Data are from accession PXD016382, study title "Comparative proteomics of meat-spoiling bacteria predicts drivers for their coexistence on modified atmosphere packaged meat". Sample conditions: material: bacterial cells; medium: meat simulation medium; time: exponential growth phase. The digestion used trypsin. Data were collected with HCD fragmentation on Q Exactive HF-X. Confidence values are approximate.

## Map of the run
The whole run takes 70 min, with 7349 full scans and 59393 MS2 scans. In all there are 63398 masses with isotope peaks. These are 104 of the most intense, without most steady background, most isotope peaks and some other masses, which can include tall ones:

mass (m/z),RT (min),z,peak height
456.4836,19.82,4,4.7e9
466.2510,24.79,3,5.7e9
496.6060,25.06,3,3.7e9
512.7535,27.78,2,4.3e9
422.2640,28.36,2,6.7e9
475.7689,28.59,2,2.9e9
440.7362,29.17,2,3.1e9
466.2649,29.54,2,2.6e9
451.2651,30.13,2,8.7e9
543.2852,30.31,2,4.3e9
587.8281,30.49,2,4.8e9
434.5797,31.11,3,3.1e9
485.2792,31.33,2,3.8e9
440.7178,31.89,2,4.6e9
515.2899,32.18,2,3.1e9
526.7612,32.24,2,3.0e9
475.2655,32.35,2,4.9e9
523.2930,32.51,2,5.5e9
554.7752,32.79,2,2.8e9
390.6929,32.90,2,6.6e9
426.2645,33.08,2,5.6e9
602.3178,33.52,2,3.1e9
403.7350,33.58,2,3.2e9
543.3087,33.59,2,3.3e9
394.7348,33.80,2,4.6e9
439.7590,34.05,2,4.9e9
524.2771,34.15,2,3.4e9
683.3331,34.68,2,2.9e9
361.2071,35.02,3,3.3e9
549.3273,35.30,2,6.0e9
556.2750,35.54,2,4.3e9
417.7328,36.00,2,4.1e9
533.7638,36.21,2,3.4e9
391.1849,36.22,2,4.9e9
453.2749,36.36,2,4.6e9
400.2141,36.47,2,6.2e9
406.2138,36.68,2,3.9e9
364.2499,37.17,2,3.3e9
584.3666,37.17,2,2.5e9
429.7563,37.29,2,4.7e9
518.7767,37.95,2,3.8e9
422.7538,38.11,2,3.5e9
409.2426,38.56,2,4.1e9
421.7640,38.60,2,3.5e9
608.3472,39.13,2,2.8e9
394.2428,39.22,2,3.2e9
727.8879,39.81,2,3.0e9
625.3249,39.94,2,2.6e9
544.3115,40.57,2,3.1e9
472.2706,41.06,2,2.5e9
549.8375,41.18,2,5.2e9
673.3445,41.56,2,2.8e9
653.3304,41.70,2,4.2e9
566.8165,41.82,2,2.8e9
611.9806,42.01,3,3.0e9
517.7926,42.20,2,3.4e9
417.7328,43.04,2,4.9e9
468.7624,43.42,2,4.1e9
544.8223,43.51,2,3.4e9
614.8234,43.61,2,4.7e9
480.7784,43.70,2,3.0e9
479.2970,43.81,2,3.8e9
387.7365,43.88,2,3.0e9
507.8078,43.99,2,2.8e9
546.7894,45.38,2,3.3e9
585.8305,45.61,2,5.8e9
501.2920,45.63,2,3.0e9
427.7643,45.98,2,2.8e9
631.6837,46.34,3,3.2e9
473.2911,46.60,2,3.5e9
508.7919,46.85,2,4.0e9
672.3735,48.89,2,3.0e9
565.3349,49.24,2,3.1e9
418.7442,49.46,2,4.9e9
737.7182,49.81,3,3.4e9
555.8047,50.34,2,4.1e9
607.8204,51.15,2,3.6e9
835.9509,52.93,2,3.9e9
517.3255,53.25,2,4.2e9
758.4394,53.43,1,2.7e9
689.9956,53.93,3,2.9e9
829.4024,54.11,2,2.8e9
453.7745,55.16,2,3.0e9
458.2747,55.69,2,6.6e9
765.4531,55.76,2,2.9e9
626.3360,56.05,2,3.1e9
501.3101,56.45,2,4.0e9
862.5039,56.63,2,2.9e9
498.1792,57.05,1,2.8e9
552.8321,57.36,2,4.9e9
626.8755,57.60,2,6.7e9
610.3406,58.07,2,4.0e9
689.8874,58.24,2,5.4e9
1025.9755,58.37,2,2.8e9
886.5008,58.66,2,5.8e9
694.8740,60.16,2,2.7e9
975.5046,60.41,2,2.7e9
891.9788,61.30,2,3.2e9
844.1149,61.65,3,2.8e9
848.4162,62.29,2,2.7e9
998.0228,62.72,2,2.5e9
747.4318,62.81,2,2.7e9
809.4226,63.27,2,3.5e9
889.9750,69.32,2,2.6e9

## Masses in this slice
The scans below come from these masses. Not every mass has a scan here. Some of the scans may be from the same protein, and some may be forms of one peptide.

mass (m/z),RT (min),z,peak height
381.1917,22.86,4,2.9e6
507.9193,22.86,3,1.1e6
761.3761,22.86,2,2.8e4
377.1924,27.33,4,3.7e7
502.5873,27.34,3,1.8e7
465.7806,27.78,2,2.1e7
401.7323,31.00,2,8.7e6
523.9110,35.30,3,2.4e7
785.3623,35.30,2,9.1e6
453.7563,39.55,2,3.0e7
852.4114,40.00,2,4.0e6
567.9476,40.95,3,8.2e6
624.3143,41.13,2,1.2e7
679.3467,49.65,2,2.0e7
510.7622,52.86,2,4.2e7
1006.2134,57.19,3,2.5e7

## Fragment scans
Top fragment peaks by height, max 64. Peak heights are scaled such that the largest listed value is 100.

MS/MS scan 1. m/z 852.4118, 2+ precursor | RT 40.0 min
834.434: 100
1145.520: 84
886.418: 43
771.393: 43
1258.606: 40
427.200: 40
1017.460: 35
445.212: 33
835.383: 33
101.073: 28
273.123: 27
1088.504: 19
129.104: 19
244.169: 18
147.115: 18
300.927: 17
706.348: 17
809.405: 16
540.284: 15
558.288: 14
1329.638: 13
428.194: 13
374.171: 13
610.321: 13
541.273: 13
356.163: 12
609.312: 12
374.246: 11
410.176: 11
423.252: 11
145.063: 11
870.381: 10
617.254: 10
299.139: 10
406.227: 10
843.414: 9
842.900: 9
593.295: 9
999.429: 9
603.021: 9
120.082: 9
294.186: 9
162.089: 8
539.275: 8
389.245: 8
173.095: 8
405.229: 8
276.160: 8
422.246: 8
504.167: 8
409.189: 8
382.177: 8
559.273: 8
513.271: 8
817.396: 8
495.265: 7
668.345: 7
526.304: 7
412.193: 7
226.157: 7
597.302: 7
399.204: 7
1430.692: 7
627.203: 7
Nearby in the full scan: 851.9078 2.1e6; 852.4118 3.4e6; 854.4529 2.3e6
Peak assignments: 1145.520 (y11); 886.418 (y8); 771.393 (y7); 1258.606 (y12); 427.200 (b5-H2O); 1017.460 (y9); 445.212 (b5); 101.073 (imm(Q)); 273.123 (b3); 1088.504 (y10); 129.104 (y1-H2O); 147.115 (y1); 540.284 (b6-H2O); 558.288 (b6); 1329.638 (y13); 374.171 (b4); 541.273 (b6-NH3); 356.163 (b4-H2O); 145.063 (b2); 842.900 (parent-H2O^2); 389.245 (y3); 173.095 (int. TA); 276.160 (y2); 817.396 (b9); 668.345 (b8-H2O); 526.304 (y4); 597.302 (b7-H2O); 1430.692 (y14)
Leading candidate: SGQTALGAMN(deam)GMGHIEK at M+1 (high, 90%)

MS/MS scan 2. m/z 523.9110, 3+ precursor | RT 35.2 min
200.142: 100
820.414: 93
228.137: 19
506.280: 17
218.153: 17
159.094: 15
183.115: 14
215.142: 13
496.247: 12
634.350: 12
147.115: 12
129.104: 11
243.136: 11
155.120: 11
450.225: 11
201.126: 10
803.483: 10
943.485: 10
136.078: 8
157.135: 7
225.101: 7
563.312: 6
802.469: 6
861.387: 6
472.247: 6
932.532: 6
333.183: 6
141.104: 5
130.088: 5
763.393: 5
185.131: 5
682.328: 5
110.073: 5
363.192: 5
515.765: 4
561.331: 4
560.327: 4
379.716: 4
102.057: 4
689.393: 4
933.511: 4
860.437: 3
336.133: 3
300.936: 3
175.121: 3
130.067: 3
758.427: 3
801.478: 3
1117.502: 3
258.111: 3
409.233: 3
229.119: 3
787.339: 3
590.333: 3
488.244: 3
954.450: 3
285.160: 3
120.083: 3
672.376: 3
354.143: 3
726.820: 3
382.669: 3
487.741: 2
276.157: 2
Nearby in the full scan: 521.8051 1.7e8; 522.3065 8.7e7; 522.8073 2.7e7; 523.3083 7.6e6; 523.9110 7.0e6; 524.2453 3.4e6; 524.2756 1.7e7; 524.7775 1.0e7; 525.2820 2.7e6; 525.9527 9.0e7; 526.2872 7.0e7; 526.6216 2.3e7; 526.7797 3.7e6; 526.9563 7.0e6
Peak assignments: 200.142 (y2-H2O); 218.153 (y2); 159.094 (imm(W)); 496.247 (y4); 147.115 (y1); 129.104 (y1-H2O); 201.126 (a2); 136.078 (imm(Y)); 333.183 (y3); 130.088 (y1-NH3); 682.328 (y5); 110.073 (imm(H)); 102.057 (imm(E)); 1117.502 (y9); 229.119 (b2); 787.339 (b7); 954.450 (y8); 726.820 (y12-H2O^2)
Leading candidate: VESHYGNTWYDAK (very high, 99%)
Probably mixed in: NIGEALSSEK/2 at m/z 524.27, with 228.137 (b2); 276.157 (y2); 285.160 (b3); 363.192 (y3); 450.225 (y4); 563.312 (y5); 634.350 (y6); 763.393 (y7); 820.414 (y8)

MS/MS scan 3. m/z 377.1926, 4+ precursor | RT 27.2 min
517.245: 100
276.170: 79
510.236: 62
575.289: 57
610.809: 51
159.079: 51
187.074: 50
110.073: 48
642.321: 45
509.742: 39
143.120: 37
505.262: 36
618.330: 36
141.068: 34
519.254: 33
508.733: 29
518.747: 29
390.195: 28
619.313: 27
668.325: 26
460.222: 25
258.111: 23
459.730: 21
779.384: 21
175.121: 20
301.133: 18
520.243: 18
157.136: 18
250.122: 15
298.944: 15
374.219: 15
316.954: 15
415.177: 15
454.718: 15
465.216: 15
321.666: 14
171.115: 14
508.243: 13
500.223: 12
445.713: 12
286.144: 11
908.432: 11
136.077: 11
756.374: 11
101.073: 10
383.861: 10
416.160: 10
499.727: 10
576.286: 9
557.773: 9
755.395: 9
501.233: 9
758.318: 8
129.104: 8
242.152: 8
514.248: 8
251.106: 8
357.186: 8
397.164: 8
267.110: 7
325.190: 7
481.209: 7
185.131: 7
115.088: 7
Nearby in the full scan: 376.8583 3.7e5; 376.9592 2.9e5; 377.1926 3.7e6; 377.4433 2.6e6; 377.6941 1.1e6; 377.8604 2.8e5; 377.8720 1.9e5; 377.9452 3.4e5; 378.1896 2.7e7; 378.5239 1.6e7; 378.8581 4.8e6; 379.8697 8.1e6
Peak assignments: 510.236 (y8-NH3^2); 575.289 (y9^2); 610.809 (y10^2); 159.079 (int. AD-CO); 187.074 (int. AD); 110.073 (imm(H)); 642.321 (y5); 509.742 (y8-H2O^2); 143.120 (a2); 505.262 (y4); 518.747 (y8^2); 390.195 (y6^2); 668.325 (y11^2); 258.111 (int. QE); 779.384 (y6); 175.121 (y1); 157.136 (int. AL-CO); 374.219 (y3); 454.718 (y7^2); 321.666 (y5^2); 171.115 (b2); 445.713 (y7-H2O^2); 286.144 (b3); 908.432 (y7); 101.073 (imm(Q)); 383.861 (y9^3); 242.152 (int. LQ); 357.186 (b4); 267.110 (int. EH); 185.131 (int. AL)
Leading candidate: VADALQEHHMQAR (very high, 99%)

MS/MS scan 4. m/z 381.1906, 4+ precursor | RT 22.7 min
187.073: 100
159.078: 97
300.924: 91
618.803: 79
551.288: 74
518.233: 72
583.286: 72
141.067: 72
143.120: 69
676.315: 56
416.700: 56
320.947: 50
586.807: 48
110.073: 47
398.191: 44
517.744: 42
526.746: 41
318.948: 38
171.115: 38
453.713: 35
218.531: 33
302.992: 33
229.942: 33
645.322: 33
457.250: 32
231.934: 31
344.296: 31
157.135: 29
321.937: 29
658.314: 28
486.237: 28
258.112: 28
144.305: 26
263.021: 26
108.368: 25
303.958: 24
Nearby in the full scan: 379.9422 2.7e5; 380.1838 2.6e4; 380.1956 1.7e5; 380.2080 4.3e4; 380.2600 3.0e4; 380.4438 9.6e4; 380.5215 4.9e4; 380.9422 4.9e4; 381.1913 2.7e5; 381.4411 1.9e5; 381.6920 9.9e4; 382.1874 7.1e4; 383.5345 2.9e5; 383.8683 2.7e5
Relative to scan 3, this peptide measures about 15.99 Da heavier. Recurring here: scan 3's b2. Shifted by that mass, divided by the ion's charge: scan 3's y5 to 658.314, y6^2 to 398.191, y8^2 to 526.746, y9^2 to 583.286, y10^2 to 618.803.
Peak assignments: 618.803 (y10^2); 551.288 (y9-CH4SO^2); 518.233 (y8-NH3^2); 583.286 (y9^2); 143.120 (a2); 676.315 (y11^2); 586.807 (y10-CH4SO^2); 110.073 (imm(H)); 398.191 (y6^2); 517.744 (y8-H2O^2); 526.746 (y8^2); 171.115 (b2); 453.713 (y7-H2O^2); 658.314 (y5); 258.112 (int. ADA)
Leading candidate: VADALQEHHM(ox)QAR (very high, 99%)

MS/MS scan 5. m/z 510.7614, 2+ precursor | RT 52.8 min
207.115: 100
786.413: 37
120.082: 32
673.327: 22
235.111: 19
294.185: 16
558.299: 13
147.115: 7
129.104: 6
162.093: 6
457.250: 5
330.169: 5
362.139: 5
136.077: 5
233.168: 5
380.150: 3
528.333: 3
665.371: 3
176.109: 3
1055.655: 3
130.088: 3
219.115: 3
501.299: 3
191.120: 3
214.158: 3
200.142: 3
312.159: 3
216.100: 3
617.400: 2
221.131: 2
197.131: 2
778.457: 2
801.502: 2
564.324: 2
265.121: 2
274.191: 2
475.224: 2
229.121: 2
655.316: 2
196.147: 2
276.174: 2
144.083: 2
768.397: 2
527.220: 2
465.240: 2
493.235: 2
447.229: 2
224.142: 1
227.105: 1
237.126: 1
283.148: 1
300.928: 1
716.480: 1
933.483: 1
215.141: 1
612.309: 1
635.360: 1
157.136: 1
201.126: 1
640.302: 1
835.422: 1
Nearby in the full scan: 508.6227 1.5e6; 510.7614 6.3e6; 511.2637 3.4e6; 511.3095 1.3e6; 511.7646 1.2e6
Peak assignments: 207.115 (a2); 786.413 (y6); 120.082 (imm(F)); 673.327 (y5); 235.111 (b2); 294.185 (y2); 558.299 (y4); 147.115 (y1); 129.104 (y1-H2O); 457.250 (y3); 330.169 (int. IDT); 362.139 (int. DTY-H2O); 136.077 (imm(Y)); 380.150 (int. DTY); 130.088 (y1-NH3); 312.159 (int. IDT-H2O); 265.121 (int. TY); 229.121 (int. ID); 655.316 (y5-H2O); 276.174 (y2-H2O); 768.397 (y6-H2O); 527.220 (int. DTYF); 493.235 (int. IDTY); 237.126 (int. TY-CO); 933.483 (y7); 201.126 (int. ID-CO)
Leading candidate: SFIDTYFK (very high, 99%)

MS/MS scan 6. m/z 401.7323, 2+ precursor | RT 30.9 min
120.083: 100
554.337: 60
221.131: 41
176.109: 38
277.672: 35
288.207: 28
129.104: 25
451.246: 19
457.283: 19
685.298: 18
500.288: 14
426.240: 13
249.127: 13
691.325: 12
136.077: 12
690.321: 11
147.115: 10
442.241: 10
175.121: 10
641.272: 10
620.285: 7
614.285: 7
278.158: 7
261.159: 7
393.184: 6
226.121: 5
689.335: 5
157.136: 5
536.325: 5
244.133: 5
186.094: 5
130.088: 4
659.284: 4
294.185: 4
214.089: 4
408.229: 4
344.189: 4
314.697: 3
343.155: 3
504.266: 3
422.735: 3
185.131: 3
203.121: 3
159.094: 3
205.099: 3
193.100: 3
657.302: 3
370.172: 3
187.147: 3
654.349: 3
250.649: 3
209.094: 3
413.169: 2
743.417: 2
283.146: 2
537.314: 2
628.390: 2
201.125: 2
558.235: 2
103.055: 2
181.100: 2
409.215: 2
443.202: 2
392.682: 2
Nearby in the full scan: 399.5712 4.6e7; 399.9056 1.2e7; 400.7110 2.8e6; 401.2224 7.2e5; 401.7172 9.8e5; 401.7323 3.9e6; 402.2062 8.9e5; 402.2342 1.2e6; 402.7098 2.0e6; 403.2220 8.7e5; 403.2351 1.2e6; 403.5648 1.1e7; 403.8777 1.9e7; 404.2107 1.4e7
Peak assignments: 120.083 (imm(F)); 554.337 (y5); 221.131 (a2); 277.672 (y5^2); 129.104 (y1-H2O); 457.283 (y4); 249.127 (b2); 147.115 (y1); 261.159 (y2); 244.133 (y2-NH3); 130.088 (y1-NH3); 294.185 (int. PPV); 408.229 (int. PPVN); 537.314 (y5-NH3)
Leading candidate: FTPPVNK (high, 95%)

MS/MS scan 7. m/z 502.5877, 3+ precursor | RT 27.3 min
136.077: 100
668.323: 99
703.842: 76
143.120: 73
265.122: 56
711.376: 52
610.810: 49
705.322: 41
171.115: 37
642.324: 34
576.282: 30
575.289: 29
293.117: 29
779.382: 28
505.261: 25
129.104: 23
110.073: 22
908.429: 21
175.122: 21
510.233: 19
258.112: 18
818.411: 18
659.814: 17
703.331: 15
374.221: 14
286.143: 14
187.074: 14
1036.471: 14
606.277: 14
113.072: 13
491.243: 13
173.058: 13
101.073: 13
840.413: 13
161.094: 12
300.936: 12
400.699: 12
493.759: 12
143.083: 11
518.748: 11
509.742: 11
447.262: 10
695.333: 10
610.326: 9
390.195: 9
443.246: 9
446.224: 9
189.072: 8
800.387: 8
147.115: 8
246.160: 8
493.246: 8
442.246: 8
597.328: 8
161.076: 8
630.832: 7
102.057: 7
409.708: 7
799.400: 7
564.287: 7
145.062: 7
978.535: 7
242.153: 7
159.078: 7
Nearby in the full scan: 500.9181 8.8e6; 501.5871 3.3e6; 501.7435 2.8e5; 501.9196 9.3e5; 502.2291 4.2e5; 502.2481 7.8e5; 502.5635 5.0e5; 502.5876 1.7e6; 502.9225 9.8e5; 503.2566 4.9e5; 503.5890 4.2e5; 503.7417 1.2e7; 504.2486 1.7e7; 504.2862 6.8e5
Same neutral mass as scan 3, at another charge and at about the same time. Shared peaks include that scan's y5, y6, y6^2, y7, y8^2, y9^2, y10^2 and y11^2.
Peak assignments: 668.323 (y11^2); 703.842 (y12^2); 143.120 (a2); 610.810 (y10^2); 171.115 (b2); 642.324 (y5); 575.289 (y9^2); 779.382 (y6); 505.261 (y4); 110.073 (imm(H)); 908.429 (y7); 175.122 (y1); 510.233 (y8-NH3^2); 258.112 (int. QE); 659.814 (y11-NH3^2); 374.221 (y3); 286.143 (b3); 187.074 (int. AD); 101.073 (imm(Q)); 518.748 (y8^2); 509.742 (y8-H2O^2); 695.333 (y12-NH3^2); 390.195 (y6^2); 246.160 (y2); 102.057 (imm(E)); 242.153 (int. LQ); 159.078 (int. AD-CO)
Leading candidate: VADALQEHHMQAR (very high, 99%)

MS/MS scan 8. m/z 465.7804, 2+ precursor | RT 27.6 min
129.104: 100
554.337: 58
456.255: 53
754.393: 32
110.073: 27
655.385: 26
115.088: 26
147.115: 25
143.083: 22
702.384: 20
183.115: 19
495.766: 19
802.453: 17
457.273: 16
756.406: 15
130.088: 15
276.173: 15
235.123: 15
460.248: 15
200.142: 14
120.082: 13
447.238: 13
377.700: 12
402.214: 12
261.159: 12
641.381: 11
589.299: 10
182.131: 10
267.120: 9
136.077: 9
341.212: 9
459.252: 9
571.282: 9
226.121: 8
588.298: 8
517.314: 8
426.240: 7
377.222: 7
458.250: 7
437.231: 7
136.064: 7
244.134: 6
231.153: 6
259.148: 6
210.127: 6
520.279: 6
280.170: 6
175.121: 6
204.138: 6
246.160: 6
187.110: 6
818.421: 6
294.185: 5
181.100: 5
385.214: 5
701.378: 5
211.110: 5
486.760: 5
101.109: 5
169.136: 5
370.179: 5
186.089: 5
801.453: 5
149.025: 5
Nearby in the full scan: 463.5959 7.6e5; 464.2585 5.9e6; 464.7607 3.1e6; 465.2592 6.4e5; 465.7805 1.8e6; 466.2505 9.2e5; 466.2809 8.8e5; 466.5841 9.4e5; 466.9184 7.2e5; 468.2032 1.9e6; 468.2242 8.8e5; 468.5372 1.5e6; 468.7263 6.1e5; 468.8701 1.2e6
Against scan 6, the neutral mass is about 128.10 Da heavier. Recurring here: scan 6's y1, y2 and y5. Moved by the same mass: scan 6's b2 to 377.222 (b3 here).
Peak assignments: 129.104 (y1-H2O); 554.337 (y5); 655.385 (y6); 147.115 (y1); 802.453 (y7); 130.088 (y1-NH3); 276.173 (b2); 120.082 (imm(F)); 261.159 (y2); 377.222 (b3); 244.134 (y2-NH3); 259.148 (b2-NH3); 294.185 (int. PPV); 101.109 (a1)
Leading candidate: KFTPPVNK (very high, 99%)

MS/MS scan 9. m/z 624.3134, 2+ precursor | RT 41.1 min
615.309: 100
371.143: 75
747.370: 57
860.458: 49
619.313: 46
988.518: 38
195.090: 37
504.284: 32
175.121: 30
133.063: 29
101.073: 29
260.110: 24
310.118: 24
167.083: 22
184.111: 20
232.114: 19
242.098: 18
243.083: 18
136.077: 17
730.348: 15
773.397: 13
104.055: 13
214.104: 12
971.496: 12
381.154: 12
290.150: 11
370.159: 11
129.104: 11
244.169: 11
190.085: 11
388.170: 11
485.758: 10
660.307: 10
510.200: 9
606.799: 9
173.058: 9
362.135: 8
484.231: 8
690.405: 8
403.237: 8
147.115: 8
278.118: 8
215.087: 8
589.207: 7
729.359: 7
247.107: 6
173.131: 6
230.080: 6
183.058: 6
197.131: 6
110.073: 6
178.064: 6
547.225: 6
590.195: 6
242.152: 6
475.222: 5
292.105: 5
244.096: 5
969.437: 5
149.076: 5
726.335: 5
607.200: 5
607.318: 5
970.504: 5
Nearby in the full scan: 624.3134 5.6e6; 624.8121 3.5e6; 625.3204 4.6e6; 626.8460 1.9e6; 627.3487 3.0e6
Peak assignments: 615.309 (parent-H2O^2); 371.143 (b3-NH3); 747.370 (y6); 860.458 (y7); 619.313 (y5); 988.518 (y8); 504.284 (y4); 175.121 (y1); 101.073 (a1); 260.110 (b2); 232.114 (a2); 242.098 (b2-H2O); 243.083 (b2-NH3); 730.348 (y6-NH3); 104.055 (imm(M)); 971.496 (y8-NH3); 290.150 (y2); 370.159 (b3-H2O); 388.170 (b3); 485.758 (y8-H2O^2); 484.231 (b4-NH3); 403.237 (y3); 729.359 (y6-H2O); 242.152 (int. QL); 244.096 (int. QD); 726.335 (b6-H2O); 970.504 (y8-H2O)
Leading candidate: QMQLQDTLDR (very high, 99%)

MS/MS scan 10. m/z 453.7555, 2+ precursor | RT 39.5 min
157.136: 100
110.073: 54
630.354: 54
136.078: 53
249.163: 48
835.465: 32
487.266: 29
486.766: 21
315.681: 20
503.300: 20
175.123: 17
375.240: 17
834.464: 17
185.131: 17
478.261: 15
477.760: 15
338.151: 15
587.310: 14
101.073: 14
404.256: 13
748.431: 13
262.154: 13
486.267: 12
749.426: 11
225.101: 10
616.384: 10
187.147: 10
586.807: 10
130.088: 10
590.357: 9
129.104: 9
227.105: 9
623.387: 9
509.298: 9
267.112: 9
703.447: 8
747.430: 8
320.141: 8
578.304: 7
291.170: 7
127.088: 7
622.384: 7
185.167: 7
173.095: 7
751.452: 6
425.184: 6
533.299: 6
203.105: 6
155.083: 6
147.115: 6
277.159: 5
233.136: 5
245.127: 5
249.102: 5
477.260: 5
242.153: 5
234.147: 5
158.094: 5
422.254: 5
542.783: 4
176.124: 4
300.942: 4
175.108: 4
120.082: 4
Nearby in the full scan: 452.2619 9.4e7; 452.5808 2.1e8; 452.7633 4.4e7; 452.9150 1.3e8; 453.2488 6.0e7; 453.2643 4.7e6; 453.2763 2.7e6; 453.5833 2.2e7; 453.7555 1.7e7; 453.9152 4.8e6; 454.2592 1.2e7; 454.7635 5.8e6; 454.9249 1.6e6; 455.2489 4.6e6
Peak assignments: 630.354 (y6); 136.078 (imm(Y)); 249.163 (a2); 315.681 (y6^2); 404.256 (y4); 130.088 (y1-NH3); 129.104 (y1-H2O); 291.170 (y3); 533.299 (y5); 147.115 (y1); 277.159 (b2); 234.147 (y2)
Leading candidate: YLPEIGSK (very high, 99%)

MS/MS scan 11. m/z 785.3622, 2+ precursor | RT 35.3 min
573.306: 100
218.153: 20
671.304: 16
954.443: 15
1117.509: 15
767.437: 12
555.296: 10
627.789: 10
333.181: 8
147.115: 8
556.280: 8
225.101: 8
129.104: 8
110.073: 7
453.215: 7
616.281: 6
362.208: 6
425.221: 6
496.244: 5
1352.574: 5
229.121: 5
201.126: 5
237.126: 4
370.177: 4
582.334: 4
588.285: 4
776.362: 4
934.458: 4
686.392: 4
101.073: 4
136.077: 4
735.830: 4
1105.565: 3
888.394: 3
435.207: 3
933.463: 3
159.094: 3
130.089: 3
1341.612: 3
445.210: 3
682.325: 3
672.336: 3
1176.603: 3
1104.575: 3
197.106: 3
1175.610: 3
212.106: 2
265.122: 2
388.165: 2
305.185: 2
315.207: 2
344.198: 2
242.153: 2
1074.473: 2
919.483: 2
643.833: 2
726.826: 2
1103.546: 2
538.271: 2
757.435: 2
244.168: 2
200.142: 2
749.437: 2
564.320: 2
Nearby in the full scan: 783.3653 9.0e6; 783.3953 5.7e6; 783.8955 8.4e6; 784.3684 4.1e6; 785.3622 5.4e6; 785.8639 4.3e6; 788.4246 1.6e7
The same neutral mass as scan 2, in a different charge state and at about the same time. Recurring here: scan 2's b2, y1, y2, y3, y4, y5, y8 and y9.
Peak assignments: 218.153 (y2); 671.304 (y11^2); 954.443 (y8); 1117.509 (y9); 627.789 (y10^2); 333.181 (y3); 147.115 (y1); 225.101 (int. SH); 129.104 (y1-H2O); 110.073 (imm(H)); 453.215 (b4); 616.281 (b5); 425.221 (a4); 496.244 (y4); 1352.574 (b11); 229.121 (b2); 201.126 (a2); 588.285 (a5); 776.362 (parent-H2O^2); 136.077 (imm(Y)); 735.830 (y12^2); 888.394 (b8); 435.207 (b4-H2O); 159.094 (imm(W)); 130.089 (y1-NH3); 1341.612 (y11); 682.325 (y5); 197.106 (int. SH-CO); 388.165 (int. SHY); 1074.473 (b9); 726.826 (y12-H2O^2); 200.142 (y2-H2O)
Leading candidate: VESHYGNTWYDAK (very high, 99%)

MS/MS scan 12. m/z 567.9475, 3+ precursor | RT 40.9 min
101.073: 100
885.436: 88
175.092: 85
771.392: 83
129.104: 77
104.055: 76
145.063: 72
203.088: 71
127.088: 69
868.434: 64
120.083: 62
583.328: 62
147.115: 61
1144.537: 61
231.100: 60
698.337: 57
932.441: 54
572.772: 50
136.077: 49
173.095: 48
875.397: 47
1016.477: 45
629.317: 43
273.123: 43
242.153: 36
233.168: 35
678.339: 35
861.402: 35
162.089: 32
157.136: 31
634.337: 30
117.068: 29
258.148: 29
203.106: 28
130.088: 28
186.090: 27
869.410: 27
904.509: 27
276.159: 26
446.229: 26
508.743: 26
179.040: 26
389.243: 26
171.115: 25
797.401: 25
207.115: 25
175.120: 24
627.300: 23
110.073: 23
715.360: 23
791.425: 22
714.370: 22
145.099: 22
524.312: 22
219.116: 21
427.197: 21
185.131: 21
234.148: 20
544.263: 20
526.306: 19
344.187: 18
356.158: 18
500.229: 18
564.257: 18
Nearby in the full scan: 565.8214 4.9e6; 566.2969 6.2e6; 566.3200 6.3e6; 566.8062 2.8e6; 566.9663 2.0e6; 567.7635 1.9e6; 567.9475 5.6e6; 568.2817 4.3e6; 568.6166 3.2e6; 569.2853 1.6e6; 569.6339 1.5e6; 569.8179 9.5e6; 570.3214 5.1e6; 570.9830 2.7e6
Peak assignments: 101.073 (imm(Q)); 885.436 (y8); 771.392 (y7); 129.104 (y1-H2O); 104.055 (imm(M)); 145.063 (b2); 583.328 (y5); 147.115 (y1); 1144.537 (y11); 572.772 (y11^2); 173.095 (int. TA); 1016.477 (y9); 629.317 (y12^2); 273.123 (b3); 242.153 (int. ALG); 157.136 (int. AL-CO); 117.068 (a2); 258.148 (y2-H2O); 130.088 (y1-NH3); 186.090 (int. GQ); 276.159 (y2); 508.743 (y9^2); 389.243 (y3); 171.115 (int. LG); 110.073 (imm(H)); 715.360 (y14^2); 714.370 (y6); 145.099 (int. TA-CO); 427.197 (b5-H2O); 185.131 (int. AL); 544.263 (y10^2); 526.306 (y4); 356.158 (b4-H2O); 500.229 (y9-NH3^2); 564.257 (y11-NH3^2)
Leading candidate: SGQTALGAMNGMGHIEK (very high, 99%)
Probably mixed in: AMAYAM(ox)FASR/2 at m/z 567.77, with 175.120 (y1); 203.088 (b2); 627.300 (y5); 698.337 (y6); 861.402 (y7); 932.441 (y8)

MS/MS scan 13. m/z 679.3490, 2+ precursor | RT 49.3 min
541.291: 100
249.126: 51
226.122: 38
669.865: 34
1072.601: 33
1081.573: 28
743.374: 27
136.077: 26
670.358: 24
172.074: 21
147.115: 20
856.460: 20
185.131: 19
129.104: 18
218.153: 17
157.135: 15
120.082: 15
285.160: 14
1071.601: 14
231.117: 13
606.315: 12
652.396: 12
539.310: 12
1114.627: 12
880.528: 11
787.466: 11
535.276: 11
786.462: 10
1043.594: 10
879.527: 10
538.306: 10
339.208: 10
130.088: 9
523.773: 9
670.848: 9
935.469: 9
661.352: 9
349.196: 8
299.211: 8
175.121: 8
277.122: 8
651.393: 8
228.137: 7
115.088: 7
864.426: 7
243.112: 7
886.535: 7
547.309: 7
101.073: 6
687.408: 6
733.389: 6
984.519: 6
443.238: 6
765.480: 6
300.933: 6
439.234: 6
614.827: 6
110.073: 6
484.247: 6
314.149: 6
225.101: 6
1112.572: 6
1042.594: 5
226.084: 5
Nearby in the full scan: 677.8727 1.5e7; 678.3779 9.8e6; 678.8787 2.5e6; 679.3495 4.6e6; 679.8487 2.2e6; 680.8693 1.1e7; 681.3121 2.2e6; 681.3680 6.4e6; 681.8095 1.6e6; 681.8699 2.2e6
Peak assignments: 541.291 (y9^2); 249.126 (a2); 1081.573 (y9); 743.374 (y6); 147.115 (y1); 856.460 (y7); 129.104 (y1-H2O); 218.153 (y2); 120.082 (imm(F)); 606.315 (y5); 535.276 (y4); 339.208 (int. PQI); 130.088 (y1-NH3); 349.196 (y3); 277.122 (b2); 547.309 (int. PQIHA); 101.073 (imm(Q)); 733.389 (int. PQIHAW); 984.519 (y8); 614.827 (y10^2); 110.073 (imm(H)); 484.247 (y8-NH3^2)
Leading candidate: EFPQIHAWMAK (very high, 99%)
Probably mixed in: QNAYNLIVTYR/2 at m/z 677.87, with 175.121 (y1); 243.112 (b2); 314.149 (b3); 439.234 (y3); 538.306 (y4); 651.393 (y5)

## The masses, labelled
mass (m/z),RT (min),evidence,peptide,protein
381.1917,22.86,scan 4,VADALQEHHM(ox)QAR,polA
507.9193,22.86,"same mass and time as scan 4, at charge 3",VADALQEHHM(ox)QAR,polA
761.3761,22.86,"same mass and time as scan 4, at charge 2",VADALQEHHM(ox)QAR,polA
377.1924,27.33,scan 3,VADALQEHHMQAR,polA
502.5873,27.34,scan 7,VADALQEHHMQAR,polA
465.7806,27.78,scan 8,KFTPPVNK,2-dehydropantoate 2-reductase (A0A9Q3SW37)
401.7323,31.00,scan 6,FTPPVNK,2-dehydropantoate 2-reductase (A0A9Q3SW37)
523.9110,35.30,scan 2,VESHYGNTWYDAK,polA
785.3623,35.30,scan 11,VESHYGNTWYDAK,polA
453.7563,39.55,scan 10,YLPEIGSK,polA
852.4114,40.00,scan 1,SGQTALGAMN(deam)GMGHIEK at M+1,2-dehydropantoate 2-reductase (A0A9Q3SW37)
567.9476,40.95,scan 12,SGQTALGAMNGMGHIEK,2-dehydropantoate 2-reductase (A0A9Q3SW37)
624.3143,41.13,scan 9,QMQLQDTLDR,2-dehydropantoate 2-reductase (A0A9Q3SW37)
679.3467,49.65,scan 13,EFPQIHAWMAK,polA
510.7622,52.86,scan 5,SFIDTYFK,polA
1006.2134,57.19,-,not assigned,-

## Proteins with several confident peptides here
- Scans 1, 6, 8, 9 and 12: 4 peptides of 2-dehydropantoate 2-reductase (KIJ12_00420, A0A9Q3SW37). These scans cover residues 82-91, 98-114 and 316-323 of its 331 residues.
- Scans 2, 3, 4, 5, 7, 10, 11 and 13: 5 peptides of DNA polymerase I (polA, A0ABM9V1V6). These scans cover residues 751-769, 789-796, 828-840 and 881-893 of its 893 residues.